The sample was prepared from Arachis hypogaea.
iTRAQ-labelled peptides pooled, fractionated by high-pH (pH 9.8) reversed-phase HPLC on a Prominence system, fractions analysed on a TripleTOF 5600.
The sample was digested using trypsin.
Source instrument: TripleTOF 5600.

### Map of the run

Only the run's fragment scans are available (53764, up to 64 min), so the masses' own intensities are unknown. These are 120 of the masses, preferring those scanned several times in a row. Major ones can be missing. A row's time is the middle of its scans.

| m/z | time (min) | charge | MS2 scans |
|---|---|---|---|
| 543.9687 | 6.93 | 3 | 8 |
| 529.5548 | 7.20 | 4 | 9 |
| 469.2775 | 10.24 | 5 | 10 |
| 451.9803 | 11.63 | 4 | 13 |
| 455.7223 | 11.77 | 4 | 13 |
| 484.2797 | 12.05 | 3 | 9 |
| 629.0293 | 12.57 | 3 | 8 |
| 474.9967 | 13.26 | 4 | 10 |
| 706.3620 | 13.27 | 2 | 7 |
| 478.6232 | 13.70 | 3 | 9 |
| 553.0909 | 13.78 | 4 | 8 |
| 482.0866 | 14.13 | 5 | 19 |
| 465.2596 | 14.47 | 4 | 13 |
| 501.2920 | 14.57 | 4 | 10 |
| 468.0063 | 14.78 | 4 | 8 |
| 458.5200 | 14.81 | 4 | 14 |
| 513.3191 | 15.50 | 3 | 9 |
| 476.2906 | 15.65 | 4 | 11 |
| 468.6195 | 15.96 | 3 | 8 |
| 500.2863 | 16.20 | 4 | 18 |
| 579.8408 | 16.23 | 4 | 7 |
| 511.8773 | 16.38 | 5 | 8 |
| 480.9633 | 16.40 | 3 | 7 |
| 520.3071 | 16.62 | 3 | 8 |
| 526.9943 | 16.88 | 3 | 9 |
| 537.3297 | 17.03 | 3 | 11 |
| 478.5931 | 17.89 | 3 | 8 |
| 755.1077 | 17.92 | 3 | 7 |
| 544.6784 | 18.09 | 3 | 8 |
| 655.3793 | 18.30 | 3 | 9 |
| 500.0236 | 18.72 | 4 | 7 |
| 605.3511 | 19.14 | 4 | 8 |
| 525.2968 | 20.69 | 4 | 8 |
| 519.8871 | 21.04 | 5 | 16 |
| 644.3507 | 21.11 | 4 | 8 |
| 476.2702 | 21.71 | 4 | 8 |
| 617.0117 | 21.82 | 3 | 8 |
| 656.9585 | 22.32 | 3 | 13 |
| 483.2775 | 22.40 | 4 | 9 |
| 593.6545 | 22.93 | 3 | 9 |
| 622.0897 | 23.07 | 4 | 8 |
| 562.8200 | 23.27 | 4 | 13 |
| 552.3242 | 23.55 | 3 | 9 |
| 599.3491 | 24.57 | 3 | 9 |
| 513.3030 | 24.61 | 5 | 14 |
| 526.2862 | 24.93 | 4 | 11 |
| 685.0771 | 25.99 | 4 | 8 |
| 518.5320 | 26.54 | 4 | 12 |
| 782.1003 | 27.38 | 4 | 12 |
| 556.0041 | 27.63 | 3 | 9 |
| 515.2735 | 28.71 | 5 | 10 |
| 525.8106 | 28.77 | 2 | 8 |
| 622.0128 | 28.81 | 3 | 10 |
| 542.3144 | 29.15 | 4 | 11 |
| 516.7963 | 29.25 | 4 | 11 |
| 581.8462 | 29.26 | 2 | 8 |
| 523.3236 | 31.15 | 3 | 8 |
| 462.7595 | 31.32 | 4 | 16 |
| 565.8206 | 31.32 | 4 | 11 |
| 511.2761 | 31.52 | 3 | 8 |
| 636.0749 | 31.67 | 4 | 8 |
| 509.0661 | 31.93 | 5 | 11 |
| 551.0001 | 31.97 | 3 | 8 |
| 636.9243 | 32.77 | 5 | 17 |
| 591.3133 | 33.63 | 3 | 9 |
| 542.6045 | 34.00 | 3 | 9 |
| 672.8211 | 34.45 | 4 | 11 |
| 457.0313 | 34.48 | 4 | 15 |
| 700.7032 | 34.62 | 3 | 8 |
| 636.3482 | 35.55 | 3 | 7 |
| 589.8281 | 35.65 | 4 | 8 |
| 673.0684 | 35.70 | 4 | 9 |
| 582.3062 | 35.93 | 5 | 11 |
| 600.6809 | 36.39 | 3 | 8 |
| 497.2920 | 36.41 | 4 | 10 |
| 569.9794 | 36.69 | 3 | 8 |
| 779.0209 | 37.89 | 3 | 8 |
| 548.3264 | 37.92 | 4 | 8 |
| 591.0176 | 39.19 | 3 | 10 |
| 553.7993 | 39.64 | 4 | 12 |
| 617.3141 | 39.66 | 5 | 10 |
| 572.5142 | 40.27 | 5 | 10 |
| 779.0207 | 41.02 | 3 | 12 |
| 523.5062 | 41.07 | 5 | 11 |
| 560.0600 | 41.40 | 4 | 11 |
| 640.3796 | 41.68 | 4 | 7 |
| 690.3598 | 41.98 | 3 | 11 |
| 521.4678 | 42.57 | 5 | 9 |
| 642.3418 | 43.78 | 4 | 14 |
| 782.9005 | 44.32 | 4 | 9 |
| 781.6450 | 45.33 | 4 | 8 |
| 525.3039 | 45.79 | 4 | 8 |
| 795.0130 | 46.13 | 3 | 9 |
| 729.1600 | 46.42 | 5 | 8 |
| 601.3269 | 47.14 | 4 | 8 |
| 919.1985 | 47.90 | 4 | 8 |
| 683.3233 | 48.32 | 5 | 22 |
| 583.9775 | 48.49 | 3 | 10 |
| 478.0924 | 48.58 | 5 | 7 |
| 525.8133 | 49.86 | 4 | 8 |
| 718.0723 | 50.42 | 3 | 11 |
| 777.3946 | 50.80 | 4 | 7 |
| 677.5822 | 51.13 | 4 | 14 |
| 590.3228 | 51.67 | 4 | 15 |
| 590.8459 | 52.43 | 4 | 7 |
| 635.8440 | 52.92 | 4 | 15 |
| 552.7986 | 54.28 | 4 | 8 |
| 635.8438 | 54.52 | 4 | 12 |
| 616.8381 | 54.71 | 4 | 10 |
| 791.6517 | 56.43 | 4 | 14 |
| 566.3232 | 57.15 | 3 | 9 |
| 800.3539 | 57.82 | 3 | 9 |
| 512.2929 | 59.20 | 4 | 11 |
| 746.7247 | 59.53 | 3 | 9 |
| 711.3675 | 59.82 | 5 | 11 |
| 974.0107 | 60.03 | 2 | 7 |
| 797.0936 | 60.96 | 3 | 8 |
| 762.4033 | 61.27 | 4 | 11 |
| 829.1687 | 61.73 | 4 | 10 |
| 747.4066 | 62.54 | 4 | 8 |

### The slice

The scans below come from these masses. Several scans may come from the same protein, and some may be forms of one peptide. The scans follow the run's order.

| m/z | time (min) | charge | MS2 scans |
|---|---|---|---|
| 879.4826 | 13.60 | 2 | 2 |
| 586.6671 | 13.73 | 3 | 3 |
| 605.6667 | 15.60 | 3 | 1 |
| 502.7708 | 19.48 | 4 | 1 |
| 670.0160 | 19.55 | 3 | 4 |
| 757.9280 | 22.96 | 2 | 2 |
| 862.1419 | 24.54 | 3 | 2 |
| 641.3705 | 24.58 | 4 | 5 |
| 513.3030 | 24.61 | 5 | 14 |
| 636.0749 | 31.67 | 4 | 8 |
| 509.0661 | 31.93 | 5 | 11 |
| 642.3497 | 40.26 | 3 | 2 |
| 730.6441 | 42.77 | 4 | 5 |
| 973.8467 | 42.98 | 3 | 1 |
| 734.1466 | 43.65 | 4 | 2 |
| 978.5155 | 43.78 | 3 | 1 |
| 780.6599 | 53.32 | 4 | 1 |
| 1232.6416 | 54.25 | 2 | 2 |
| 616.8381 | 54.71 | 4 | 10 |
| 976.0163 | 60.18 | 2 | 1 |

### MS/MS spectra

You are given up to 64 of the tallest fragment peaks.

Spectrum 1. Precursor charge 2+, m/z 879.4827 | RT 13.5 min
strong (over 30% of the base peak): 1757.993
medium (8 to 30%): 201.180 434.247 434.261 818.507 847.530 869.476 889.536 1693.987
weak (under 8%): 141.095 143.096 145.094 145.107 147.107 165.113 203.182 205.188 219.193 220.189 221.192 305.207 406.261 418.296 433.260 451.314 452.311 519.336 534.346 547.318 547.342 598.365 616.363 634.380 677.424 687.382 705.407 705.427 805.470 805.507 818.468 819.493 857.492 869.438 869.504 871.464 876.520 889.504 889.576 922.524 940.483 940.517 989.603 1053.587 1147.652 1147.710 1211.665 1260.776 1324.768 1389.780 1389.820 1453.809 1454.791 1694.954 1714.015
What it could be:
1. (itraq8)-EISALAPSSM(ox)K(itraq8), high
Matched peaks: a1 (406.261), b1 (434.261), y1 (451.314), a2 (519.336), b2 (547.342), y2 (598.365), b3-H2O (616.363), b3 (634.380), b4 (705.407), b5 (818.507), y5 (869.476), y6-CH4SO (876.520), b6 (889.536), y6 (940.517), y7-CH4SO (989.603), y7 (1053.587), y9 (1211.665), y10 (1324.768)

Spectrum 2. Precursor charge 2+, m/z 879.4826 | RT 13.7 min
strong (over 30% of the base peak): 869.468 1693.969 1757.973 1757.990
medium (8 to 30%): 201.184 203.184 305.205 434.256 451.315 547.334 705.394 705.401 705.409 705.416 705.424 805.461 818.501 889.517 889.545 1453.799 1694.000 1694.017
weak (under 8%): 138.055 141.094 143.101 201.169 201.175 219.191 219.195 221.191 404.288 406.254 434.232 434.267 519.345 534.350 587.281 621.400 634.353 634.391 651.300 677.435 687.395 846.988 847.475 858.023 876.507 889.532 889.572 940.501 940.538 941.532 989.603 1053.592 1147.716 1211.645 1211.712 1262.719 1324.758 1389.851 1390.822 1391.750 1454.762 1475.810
The same precursor as scan 1 and at about the same time. The peaks in common include that scan's b5, b6, y1, y5, y6, y7, y9 and y10.
What it could be:
1. (itraq8)-EISALAPSSM(ox)K(itraq8), high
Matched peaks: a1 (406.254), b1 (434.256), y1 (451.315), a2 (519.345), b2 (547.334), b4-H2O (687.395), b4 (705.409), b5 (818.501), y5 (869.468), y6-CH4SO (876.507), b6 (889.532), y6 (940.501), y7 (1053.592), y9 (1211.645), y10 (1324.758), p (1757.990)

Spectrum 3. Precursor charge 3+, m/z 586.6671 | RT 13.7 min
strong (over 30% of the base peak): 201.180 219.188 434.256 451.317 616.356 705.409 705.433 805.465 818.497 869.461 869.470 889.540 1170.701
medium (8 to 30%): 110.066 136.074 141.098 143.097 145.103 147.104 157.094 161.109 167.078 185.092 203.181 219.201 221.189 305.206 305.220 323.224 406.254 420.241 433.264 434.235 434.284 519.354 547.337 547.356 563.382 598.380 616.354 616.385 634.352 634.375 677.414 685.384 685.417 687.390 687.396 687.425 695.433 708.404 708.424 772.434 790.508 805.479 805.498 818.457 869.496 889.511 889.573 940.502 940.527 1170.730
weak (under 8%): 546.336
Same neutral mass as scan 1, in a different charge state and at about the same time. Recurring here: that scan's b2, b3, b4, b5, b6, y1, y5 and y6.
What it could be:
1. (itraq8)-EISALAPSSM(ox)K(itraq8), high
Matched peaks: int PS (185.092), a1 (406.254), b1 (434.256), y1-NH3 (434.284), y1 (451.317), a2 (519.354), b2 (547.337), b3-H2O (616.356), b3 (634.375), a4 (677.414), y3 (685.384), b4-H2O (687.396), b4 (705.409), y4-CH4SO (708.424), b5 (818.497), y5 (869.470), b6 (889.540), y6 (940.502)

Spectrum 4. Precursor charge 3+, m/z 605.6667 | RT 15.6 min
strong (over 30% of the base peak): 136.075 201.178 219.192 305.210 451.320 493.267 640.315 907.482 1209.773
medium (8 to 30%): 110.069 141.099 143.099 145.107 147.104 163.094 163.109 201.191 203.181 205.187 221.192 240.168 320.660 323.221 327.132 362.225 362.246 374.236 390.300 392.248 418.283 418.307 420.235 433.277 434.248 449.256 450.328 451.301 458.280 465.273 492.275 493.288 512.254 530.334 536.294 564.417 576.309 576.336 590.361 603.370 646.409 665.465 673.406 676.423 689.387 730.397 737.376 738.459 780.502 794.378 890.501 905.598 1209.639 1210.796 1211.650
What it could be:
1. (itraq8)-GM(ox)MPGIQDTLK(itraq8), low
2. (itraq8)-GMM(ox)PGIQDTLK(itraq8), low
Matched peaks (best match): y1 (451.320), y2 (564.417), b3 (640.315), y3 (665.465), b4 (737.376), b5 (794.378), b6 (907.482)

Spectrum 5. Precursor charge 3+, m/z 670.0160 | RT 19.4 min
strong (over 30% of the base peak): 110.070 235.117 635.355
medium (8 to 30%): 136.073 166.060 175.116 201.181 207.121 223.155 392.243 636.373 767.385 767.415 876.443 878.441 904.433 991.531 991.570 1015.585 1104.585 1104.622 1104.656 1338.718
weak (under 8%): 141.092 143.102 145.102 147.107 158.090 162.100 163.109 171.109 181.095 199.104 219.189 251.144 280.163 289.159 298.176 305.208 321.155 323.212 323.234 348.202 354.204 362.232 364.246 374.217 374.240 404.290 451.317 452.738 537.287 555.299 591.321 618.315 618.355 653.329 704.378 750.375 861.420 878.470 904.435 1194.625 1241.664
What it could be:
1. (itraq8)-SYDPHLIQDPTVYR, high
Matched peaks: immonium H (110.070), immonium Y (136.073), y1-NH3 (158.090), y1 (175.116), int PH (235.117), int PTV-H2O (280.163), int PTV (298.176), y2-NH3 (321.155), int PHL (348.202), a1 (364.246), b1 (392.243), b2 (555.299), y5-NH3 (618.315), y5 (635.355), y6 (750.375), b4 (767.385), y7-NH3 (861.420), y7 (878.441), b5 (904.435), y8 (991.531), y9 (1104.622), y10 (1241.664), y11 (1338.718)

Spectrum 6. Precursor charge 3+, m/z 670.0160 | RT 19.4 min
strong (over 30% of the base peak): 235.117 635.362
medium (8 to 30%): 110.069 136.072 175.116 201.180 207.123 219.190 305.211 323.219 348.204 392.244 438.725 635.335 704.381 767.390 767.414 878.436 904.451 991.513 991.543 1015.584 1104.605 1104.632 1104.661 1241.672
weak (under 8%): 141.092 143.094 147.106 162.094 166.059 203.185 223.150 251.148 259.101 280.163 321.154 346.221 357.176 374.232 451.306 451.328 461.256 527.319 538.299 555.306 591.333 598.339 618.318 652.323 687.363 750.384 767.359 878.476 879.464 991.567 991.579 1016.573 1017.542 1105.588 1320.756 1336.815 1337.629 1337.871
Same precursor as scan 5 and at about the same time. Shared peaks include scan 5's b5, y1, y5, y6, y7, y8, y9 and y10.
What it could be:
1. (itraq8)-SYDPHLIQDPTVYR, high
Matched peaks: immonium H (110.069), y1 (175.116), int PH-CO (207.123), int PH (235.117), intact tag (305.211), y2-NH3 (321.154), int PHL (348.204), int IQD (357.176), b1 (392.244), a2 (527.319), y4 (538.299), b2 (555.306), y5-NH3 (618.318), y5 (635.362), b3-H2O (652.323), b9²⁺ (687.363), y6 (750.384), b4 (767.390), y7 (878.436), b5 (904.451), y8 (991.513), b6 (1017.542), y9 (1104.605), y10 (1241.672)

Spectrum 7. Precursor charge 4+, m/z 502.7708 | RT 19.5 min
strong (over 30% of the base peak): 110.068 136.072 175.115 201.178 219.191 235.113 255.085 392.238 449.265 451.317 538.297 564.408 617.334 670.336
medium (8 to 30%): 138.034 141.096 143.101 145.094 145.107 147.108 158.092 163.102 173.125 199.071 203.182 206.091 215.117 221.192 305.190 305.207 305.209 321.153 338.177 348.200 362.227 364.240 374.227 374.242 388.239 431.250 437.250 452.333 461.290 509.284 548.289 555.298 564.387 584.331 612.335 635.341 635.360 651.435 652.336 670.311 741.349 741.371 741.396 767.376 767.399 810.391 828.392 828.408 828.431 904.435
Same neutral mass as scan 5, at another charge and at about the same time. Shared peaks include scan 5's b1, b2, b4, b5 and y5.
What it could be:
1. (itraq8)-SYDPHLIQDPTVYR, high
Matched peaks: y1-NH3 (158.092), intact tag (305.209), y2-NH3 (321.153), y2 (338.177), int PHL (348.200), b1 (392.238), y3 (437.250), y4 (538.297), b2 (555.298), y10-H2O²⁺ (612.335), y5-H2O (617.334), y5 (635.360), b3-H2O (652.336), b3 (670.336), b4 (767.399), b5 (904.435)

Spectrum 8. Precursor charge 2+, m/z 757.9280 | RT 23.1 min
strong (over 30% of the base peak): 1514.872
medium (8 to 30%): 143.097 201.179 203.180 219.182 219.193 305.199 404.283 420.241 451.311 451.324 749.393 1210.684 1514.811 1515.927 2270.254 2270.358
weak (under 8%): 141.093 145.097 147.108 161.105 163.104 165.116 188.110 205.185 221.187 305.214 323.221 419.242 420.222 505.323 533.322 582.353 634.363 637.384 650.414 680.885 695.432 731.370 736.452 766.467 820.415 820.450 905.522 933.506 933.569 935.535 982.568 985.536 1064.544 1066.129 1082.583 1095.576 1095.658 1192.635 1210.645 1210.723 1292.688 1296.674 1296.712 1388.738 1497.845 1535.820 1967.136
What it could be:
1. (itraq8)-DLTDALMK(itraq8), high
Matched peaks: b1 (420.241), y1 (451.324), a2 (505.323), b2 (533.322), y2 (582.353), b3 (634.363), y3 (695.432), b4-H2O (731.370), b4 (749.393), y4 (766.467), b5 (820.450), a6 (905.522), b6 (933.506), y6 (982.568), b7 (1064.544), y7 (1095.658)

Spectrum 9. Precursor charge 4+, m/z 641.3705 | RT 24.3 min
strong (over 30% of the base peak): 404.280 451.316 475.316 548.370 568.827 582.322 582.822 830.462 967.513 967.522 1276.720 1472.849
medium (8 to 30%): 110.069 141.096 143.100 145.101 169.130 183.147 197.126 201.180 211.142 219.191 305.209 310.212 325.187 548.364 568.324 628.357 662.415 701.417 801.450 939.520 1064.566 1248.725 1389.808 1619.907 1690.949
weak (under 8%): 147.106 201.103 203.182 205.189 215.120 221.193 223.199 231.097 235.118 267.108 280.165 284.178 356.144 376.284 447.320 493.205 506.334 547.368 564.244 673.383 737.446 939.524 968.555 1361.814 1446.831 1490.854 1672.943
What it could be:
1. (itraq8)-VAPEEHPVLLTEAPLNPK(itraq8), high
Matched peaks: immonium H (110.069), int PV (197.126), int TE (231.097), int HP (235.118), int EH (267.108), int PVL (310.212), int PLN (325.187), int PEE (356.144), a1 (376.284), b1 (404.280), a2 (447.320), y1 (451.316), b2 (475.316), int PEEH (493.205), y2 (548.370), b8²⁺ (582.322), b8²⁺ isotope (582.822), y3 (662.415), b4 (701.417), b12-H2O²⁺ (801.450), b5 (830.462), a6 (939.520), b6 (967.513), b7 (1064.566), a9 (1248.725), b9 (1276.720), a10 (1361.814), b10 (1389.808), b11-H2O (1472.849), b11 (1490.854), b12 (1619.907), b13-H2O (1672.943), b13 (1690.949)

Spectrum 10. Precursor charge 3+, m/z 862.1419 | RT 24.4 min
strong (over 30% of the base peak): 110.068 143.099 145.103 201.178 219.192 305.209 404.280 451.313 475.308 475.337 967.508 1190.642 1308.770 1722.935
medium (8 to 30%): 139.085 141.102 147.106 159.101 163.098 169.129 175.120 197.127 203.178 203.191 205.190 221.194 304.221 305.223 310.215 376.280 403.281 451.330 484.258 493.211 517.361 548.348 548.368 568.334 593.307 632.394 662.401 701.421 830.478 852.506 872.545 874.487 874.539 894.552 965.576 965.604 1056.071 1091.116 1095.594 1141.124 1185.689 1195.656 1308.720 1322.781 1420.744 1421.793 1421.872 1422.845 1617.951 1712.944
Against scan 9, this peptide measures about 21.95 Da heavier. Recurring here: scan 9's b1, b2, b4, b6, y1, y2 and y3.
What it could be:
1. (itraq8)-VAPEEHPVLLTEAPLNPK(itraq8) and a sodium ion in place of a proton (+21.982 Da), position not fixed by the fragments, fairly high
Matched peaks: immonium H (110.068), intact tag (305.209), a1 (376.280), b1 (404.280), y1 (451.313), b2 (475.308), b6²⁺ (484.258), y2 (548.368), y3 (662.401), b4 (701.421), y5 (872.545), b6 (967.508), y17²⁺ (1091.116), y8 (1195.656), y9 (1308.720), y10 (1421.793), y12 (1617.951), b13 (1712.944)

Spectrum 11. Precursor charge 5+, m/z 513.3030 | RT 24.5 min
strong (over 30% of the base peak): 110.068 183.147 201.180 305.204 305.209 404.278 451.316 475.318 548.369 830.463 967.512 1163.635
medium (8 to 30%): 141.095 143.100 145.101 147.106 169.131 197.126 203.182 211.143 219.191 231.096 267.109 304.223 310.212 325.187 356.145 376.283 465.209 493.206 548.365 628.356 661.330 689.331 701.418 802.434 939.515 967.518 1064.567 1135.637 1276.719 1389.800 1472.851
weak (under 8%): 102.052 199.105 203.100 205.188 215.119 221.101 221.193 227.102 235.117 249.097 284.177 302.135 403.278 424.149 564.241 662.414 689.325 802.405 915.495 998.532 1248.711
Same neutral mass as scan 9, in a different charge state and at about the same time. Recurring here: that scan's b5, b6, b7, b9, b10, y1, y2 and y3.
What it could be:
1. (itraq8)-VAPEEHPVLLTEAPLNPK(itraq8), high
Matched peaks: immonium H (110.068), int PV (197.126), int TE-CO (203.100), int PL (211.143), int PE (227.102), int TE (231.096), int HP (235.117), int EH-H2O (249.097), int EH (267.109), int TEA (302.135), int PVL (310.212), int PLN (325.187), int PEE (356.145), a1 (376.283), b1 (404.278), y1 (451.316), b2 (475.318), int PEEH (493.206), y2 (548.369), y3 (662.414), int PEEHPV (689.325), b4 (701.418), b5 (830.463), a6 (939.515), b6 (967.512), b7 (1064.567), a8 (1135.637), b8 (1163.635), b9 (1276.719), b10 (1389.800), b11-H2O (1472.851)

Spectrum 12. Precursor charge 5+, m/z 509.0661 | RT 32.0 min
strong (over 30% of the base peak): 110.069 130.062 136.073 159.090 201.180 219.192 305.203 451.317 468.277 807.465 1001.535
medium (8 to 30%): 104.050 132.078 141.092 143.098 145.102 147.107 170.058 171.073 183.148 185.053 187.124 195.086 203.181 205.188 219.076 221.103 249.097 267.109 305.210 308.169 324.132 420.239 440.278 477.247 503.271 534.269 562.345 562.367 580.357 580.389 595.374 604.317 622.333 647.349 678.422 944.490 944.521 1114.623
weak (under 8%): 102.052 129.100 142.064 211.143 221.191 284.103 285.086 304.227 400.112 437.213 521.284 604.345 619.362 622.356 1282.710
What it could be:
1. (itraq8)-YPIEHGIVSNWDDMEK(itraq8), high
Matched peaks: immonium H (110.069), immonium Y (136.073), immonium W (159.090), int PI-CO (183.148), int HG (195.086), int PI (211.143), int EH-H2O (249.097), int EH (267.109), int EHG (324.132), int IEHG (437.213), a1 (440.278), y1 (451.317), b1 (468.277), int PIEH (477.247), int PIEHG (534.269), y2-H2O (562.345), y2 (580.357), int PIEHGI (647.349), b3 (678.422), b4 (807.465), b5 (944.521), b6 (1001.535), b7 (1114.623), b9-H2O (1282.710)

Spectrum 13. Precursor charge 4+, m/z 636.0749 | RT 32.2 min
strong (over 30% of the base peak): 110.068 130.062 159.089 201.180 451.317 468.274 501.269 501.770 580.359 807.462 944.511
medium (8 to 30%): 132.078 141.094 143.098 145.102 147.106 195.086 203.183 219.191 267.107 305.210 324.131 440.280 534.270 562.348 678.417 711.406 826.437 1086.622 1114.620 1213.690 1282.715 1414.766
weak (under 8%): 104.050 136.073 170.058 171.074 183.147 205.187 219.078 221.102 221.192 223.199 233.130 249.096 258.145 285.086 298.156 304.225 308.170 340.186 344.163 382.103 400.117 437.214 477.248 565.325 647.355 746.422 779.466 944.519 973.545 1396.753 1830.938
The same neutral mass as scan 12, at another charge and at about the same time. The peaks in common include that scan's b1, b3, b4, b5, b7, y1 and y2.
What it could be:
1. (itraq8)-YPIEHGIVSNWDDMEK(itraq8), high
Matched peaks: immonium H (110.068), immonium W (159.089), int HG (195.086), int EH (267.107), intact tag (305.210), int HGI (308.170), int EHG (324.131), int PIE (340.186), int IEHG (437.214), a1 (440.280), y1 (451.317), b1 (468.274), int PIEH (477.248), b6²⁺ (501.269), int PIEHG (534.270), y2-H2O (562.348), b2 (565.325), y2 (580.359), int PIEHGI (647.355), b3 (678.417), y3 (711.406), b4 (807.462), y4 (826.437), b5 (944.511), a7 (1086.622), b7 (1114.620), b8 (1213.690), b9-H2O (1282.715), b10-H2O (1396.753), b10 (1414.766)

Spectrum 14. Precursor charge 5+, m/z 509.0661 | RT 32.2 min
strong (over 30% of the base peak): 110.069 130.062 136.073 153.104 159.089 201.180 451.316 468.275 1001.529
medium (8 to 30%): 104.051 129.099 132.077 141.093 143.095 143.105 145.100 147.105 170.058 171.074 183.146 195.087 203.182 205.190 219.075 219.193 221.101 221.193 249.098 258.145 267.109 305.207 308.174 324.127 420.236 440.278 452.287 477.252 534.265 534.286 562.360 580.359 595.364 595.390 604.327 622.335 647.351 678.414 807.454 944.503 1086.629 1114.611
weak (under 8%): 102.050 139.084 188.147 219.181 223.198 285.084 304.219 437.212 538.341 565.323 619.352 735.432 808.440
The same precursor as scan 12 and at about the same time. The peaks in common include scan 12's b1, b3, b4, b5, b6, b7, y1 and y2.
What it could be:
1. (itraq8)-YPIEHGIVSNWDDMEK(itraq8), high
Matched peaks: immonium M (104.051), immonium H (110.069), immonium Y (136.073), immonium W (159.089), int HG (195.087), int EH-H2O (249.098), int EH (267.109), int EHG (324.127), int IEHG (437.212), a1 (440.278), y1 (451.316), b1 (468.275), int PIEHG (534.265), b2 (565.323), y2 (580.359), int PIEHGI (647.351), b3 (678.414), b4 (807.454), b5 (944.503), b6 (1001.529), b7 (1114.611)

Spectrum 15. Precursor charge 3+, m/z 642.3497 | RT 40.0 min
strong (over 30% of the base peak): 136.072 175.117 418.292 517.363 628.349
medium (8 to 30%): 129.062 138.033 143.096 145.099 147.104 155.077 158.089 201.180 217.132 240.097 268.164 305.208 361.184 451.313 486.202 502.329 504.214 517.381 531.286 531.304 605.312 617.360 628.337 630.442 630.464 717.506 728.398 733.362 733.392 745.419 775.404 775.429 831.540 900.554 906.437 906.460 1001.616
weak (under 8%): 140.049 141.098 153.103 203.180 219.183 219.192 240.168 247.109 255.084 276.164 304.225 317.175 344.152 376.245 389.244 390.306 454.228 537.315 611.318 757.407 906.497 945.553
What it could be:
1. (itraq8)-IVLSGGSTMFPGIADR, high
Matched peaks: y1-NH3 (158.089), y1 (175.117), int PGI (268.164), intact tag (305.208), y3-NH3 (344.152), y3 (361.184), a1 (390.306), b1 (418.292), int PGIAD (454.228), b2 (517.363), y5 (531.286), y6-NH3 (611.318), y6 (628.337), b3 (630.442), y7-H2O (757.407), y7 (775.404), b6 (831.540), b7-H2O (900.554), y8 (906.460)

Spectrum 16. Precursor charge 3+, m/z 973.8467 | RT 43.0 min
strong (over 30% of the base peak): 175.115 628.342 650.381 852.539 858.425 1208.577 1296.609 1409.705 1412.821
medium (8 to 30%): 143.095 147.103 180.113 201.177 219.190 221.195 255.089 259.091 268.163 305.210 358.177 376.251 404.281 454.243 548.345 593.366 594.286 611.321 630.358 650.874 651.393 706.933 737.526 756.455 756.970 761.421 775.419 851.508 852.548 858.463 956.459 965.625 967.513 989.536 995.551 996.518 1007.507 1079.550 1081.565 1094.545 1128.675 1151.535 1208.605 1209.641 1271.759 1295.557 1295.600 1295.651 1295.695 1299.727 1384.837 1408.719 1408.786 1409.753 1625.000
What it could be:
1. (itraq8)-K(itraq8)DLYGNIVLSGGSTMFPGIADR, high
Matched peaks: b5²⁺ (593.366), y6-NH3 (611.321), y6 (628.342), b6²⁺ (650.381), b7²⁺ (706.933), b1 (737.526), b8²⁺ (756.455), y7 (775.419), b2 (852.539), b3 (965.625), y9 (1007.507), y10 (1094.545), b4 (1128.675), y11 (1151.535), y12 (1208.577), a6 (1271.759), y13 (1295.600), b6 (1299.727), a7 (1384.837), b7 (1412.821), b9 (1625.000)

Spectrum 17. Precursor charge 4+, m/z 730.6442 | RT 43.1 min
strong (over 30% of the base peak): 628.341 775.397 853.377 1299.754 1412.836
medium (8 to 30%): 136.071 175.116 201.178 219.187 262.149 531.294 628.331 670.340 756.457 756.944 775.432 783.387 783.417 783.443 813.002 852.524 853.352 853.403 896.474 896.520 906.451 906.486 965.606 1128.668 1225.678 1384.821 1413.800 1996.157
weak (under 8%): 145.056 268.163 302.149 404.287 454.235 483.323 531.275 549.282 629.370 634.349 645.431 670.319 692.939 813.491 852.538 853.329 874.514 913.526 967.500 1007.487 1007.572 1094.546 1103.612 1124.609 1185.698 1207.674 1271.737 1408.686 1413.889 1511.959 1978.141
Same neutral mass as scan 16, in a different charge state and at about the same time. Recurring here: scan 16's b3, b4, b6, b7, b8²⁺, y6, y9 and y10.
What it could be:
1. (itraq8)-K(itraq8)DLYGNIVLSGGSTMFPGIADR, high
Matched peaks: y1 (175.116), int FPG (302.149), b3²⁺ (483.323), y5 (531.294), y6 (628.341), b8²⁺ (756.457), y7 (775.397), b9²⁺ (813.002), b2 (852.538), y18²⁺ (896.474), y8 (906.451), b12²⁺ (913.526), b3 (965.606), y9 (1007.487), b14²⁺ (1007.572), y10 (1094.546), b4 (1128.668), b5 (1185.698), b6 (1299.754), y14 (1408.686), b7 (1412.836), b14-H2O (1996.157)

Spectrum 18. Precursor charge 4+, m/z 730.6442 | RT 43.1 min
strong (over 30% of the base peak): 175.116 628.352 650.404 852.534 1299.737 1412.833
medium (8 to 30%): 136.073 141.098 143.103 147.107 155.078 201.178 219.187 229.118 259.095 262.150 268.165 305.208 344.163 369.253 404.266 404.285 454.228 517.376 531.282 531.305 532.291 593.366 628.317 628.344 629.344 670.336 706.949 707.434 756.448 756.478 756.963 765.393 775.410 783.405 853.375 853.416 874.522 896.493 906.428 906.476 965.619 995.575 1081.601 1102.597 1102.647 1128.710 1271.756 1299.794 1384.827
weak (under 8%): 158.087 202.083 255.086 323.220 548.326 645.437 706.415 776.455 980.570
The same precursor as scan 17 and at about the same time. The peaks in common include that scan's b3, b6, b7, b8²⁺, y1, y5, y6 and y7.
What it could be:
1. (itraq8)-K(itraq8)DLYGNIVLSGGSTMFPGIADR, high
Matched peaks: immonium Y (136.073), y1 (175.116), int PGI (268.165), intact tag (305.208), y3-NH3 (344.163), b1²⁺ (369.253), int PGIAD (454.228), y5 (531.282), b5²⁺ (593.366), y6 (628.344), b8²⁺ (756.448), y7 (775.410), b2 (852.534), y8 (906.428), b3 (965.619), b4 (1128.710), a6 (1271.756), b6 (1299.737), a7 (1384.827), b7 (1412.833)

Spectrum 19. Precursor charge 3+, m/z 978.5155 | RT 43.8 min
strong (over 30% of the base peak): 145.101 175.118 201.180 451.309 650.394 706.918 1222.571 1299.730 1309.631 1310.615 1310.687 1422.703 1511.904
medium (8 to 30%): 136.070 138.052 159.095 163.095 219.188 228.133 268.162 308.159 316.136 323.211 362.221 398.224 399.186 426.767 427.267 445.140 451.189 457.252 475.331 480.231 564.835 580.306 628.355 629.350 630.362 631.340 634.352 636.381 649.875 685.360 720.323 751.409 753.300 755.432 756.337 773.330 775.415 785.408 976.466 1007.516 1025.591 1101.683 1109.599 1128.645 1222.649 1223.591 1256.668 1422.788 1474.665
What it could be:
1. (itraq8)-K(itraq8)DLYGNIVLSGGTTMFPGIADR, fairly high
Matched peaks: y1 (175.118), b2²⁺ (426.767), b7²⁺ (706.918), y7 (775.415), y19-NH3²⁺ (976.466), y9 (1007.516), y12 (1222.571), b6 (1299.730), y13 (1309.631), y14 (1422.703), b8 (1511.904)

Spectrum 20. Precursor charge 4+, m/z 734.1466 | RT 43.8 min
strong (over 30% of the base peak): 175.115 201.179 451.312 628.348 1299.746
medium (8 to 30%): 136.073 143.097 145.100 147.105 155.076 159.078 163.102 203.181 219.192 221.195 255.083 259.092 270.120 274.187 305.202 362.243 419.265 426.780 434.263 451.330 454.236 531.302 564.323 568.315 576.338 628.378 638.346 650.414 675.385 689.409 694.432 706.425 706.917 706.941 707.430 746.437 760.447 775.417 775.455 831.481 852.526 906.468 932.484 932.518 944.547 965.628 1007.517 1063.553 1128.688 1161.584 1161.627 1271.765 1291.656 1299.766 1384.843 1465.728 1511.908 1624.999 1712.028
The same neutral mass as scan 19, at another charge and at about the same time. The peaks in common include scan 19's b6, b7²⁺, b8, y7 and y9.
What it could be:
1. (itraq8)-K(itraq8)DLYGNIVLSGGTTMFPGIADR, high
Matched peaks: immonium Y (136.073), b2²⁺ (426.780), y6 (628.348), b7²⁺ (706.917), y7 (775.417), b2 (852.526), y8 (906.468), b3 (965.628), y9 (1007.517), b4 (1128.688), a6 (1271.765), b6 (1299.746), b8 (1511.908), b9 (1624.999), b10 (1712.028)

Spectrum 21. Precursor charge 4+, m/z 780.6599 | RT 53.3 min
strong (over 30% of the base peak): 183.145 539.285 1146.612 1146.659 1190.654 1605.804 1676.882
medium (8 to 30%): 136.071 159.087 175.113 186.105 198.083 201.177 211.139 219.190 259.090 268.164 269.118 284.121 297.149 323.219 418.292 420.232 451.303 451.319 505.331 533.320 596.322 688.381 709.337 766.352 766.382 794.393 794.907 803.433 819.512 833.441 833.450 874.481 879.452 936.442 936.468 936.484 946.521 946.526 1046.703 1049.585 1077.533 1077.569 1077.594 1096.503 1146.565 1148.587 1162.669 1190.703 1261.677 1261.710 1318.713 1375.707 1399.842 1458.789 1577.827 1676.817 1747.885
What it could be:
1. (itraq8)-RGEADLMIAGGTEAAIIPIGLGGFVAC(cam)R, high
Matched peaks: int PIG (268.164), b7²⁺ (539.285), b11²⁺ (688.381), y6 (709.337), y7 (766.352), b13-H2O²⁺ (794.393), b13-NH3²⁺ (794.907), b5 (833.441), y8 (879.452), y9 (936.468), b6 (946.526), b7 (1077.569), y11 (1146.612), b8 (1190.654), b9 (1261.677), b10 (1318.713), b11 (1375.707), b12-H2O (1458.789), a13 (1577.827), b13 (1605.804), b14 (1676.882), b15 (1747.885)

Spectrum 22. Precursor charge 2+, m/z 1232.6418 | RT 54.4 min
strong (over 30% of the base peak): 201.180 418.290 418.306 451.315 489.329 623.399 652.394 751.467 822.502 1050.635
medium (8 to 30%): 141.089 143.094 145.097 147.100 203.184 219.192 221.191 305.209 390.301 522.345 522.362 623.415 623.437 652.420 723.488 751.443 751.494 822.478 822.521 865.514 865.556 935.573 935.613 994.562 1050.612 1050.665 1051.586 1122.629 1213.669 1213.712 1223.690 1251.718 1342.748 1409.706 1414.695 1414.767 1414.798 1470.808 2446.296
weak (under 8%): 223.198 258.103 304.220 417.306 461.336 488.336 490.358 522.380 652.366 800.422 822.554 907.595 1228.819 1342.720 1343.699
What it could be:
1. (itraq8)-LAYVALDYEQELETAK(itraq8), high
Matched peaks: intact tag (305.209), a1 (390.301), b1 (418.290), y1 (451.315), a2 (461.336), b2 (489.329), y2 (522.362), y3 (623.399), b3 (652.394), b4 (751.467), b5 (822.502), y5 (865.514), b6 (935.573), y6 (994.562), b7 (1050.612), y7 (1122.629), b8 (1213.669), p-H2O²⁺ (1223.690), b9 (1342.720)

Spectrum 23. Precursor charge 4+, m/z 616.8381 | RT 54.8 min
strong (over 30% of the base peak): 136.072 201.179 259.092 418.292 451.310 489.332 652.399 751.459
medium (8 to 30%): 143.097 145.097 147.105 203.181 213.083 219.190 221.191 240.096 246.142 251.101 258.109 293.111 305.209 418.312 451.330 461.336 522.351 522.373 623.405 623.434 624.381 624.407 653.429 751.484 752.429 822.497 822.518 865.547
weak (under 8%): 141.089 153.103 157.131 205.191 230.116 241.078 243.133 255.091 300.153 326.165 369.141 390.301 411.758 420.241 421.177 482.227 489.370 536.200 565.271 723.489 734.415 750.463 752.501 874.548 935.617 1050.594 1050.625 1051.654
Same neutral mass as scan 22, at another charge and at about the same time. Recurring here: that scan's b2, b3, b4, b5, b7, y1, y2 and y3.
What it could be:
1. (itraq8)-LAYVALDYEQELETAK(itraq8), high
Matched peaks: immonium Y (136.072), int EQ-H2O (240.096), int EL (243.133), int EQ (258.109), int YE (293.111), int ALD (300.153), intact tag (305.209), a1 (390.301), b1 (418.292), y1 (451.310), a2 (461.336), b2 (489.332), y2 (522.351), y3 (623.405), a3 (624.407), b3 (652.399), b4 (751.459), y4 (752.429), b5 (822.497), b7 (1050.625)

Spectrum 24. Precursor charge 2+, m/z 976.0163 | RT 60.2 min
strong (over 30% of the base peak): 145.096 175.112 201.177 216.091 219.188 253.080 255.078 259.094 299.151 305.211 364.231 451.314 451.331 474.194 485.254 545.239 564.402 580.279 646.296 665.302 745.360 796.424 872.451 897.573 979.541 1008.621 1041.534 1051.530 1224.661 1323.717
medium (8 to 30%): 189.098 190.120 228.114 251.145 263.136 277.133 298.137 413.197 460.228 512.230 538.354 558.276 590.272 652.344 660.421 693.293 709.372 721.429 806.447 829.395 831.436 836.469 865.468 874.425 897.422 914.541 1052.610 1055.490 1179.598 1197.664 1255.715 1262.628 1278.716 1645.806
What it could be: not identified

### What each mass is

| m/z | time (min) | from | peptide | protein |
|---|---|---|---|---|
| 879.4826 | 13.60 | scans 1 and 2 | (itraq8)-EISALAPSSM(ox)K(itraq8) | a variant or close relative of Actin (A0A445CL48) |
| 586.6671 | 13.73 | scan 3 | (itraq8)-EISALAPSSM(ox)K(itraq8) | a variant or close relative of Actin (A0A445CL48) |
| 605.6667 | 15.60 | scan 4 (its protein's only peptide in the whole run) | (itraq8)-GM(ox)MPGIQDTLK(itraq8) (site uncertain) | Ferredoxin--NADP reductase, chloroplastic (A0A444WPH6) (rests on one peptide) |
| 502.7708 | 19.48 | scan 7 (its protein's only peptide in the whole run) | (itraq8)-SYDPHLIQDPTVYR | CYN (rests on one peptide) |
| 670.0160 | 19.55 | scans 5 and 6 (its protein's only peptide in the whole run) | (itraq8)-SYDPHLIQDPTVYR | CYN (rests on one peptide) |
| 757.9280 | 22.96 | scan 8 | (itraq8)-DLTDALMK(itraq8) | Actin (A0A445CL48) |
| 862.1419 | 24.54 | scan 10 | (itraq8)-VAPEEHPVLLTEAPLNPK(itraq8) with a sodium ion in place of a proton (+21.982 Da); the site is not settled | Actin (A0A445CL48) |
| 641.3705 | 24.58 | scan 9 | (itraq8)-VAPEEHPVLLTEAPLNPK(itraq8) | Actin (A0A445CL48) |
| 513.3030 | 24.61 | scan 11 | (itraq8)-VAPEEHPVLLTEAPLNPK(itraq8) | Actin (A0A445CL48) |
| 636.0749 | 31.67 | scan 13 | (itraq8)-YPIEHGIVSNWDDMEK(itraq8) | Actin (A0A445CL48) |
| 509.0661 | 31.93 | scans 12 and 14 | (itraq8)-YPIEHGIVSNWDDMEK(itraq8) | Actin (A0A445CL48) |
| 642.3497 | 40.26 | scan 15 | (itraq8)-IVLSGGSTMFPGIADR | Actin (A0A445CL48) |
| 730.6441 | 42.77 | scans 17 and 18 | (itraq8)-K(itraq8)DLYGNIVLSGGSTMFPGIADR | Actin (A0A445CL48) |
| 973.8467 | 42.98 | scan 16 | (itraq8)-K(itraq8)DLYGNIVLSGGSTMFPGIADR | Actin (A0A445CL48) |
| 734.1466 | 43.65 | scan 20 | (itraq8)-K(itraq8)DLYGNIVLSGGTTMFPGIADR | a variant or close relative of Actin (A0A445CL48) |
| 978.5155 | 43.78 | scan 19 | (itraq8)-K(itraq8)DLYGNIVLSGGTTMFPGIADR | a variant or close relative of Actin (A0A445CL48) |
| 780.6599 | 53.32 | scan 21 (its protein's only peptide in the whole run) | (itraq8)-RGEADLMIAGGTEAAIIPIGLGGFVAC(cam)R | 3-oxoacyl-[acyl-carrier-protein] synthase I, chloroplastic (A0A445DMI3) (rests on one peptide) |
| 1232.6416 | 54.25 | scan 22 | (itraq8)-LAYVALDYEQELETAK(itraq8) | a variant or close relative of Actin (A0A445CL48) |
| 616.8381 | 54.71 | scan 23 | (itraq8)-LAYVALDYEQELETAK(itraq8) | a variant or close relative of Actin (A0A445CL48) |
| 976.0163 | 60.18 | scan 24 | no label | - |

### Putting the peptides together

- Scans 1, 2, 3, 8, 9, 10, 11, 12, 13, 14, 15, 16, 17, 18, 19, 20, 22 and 23: 8 peptides of Actin (Ahy_A06g026636, A0A445CL48) or of its close relatives.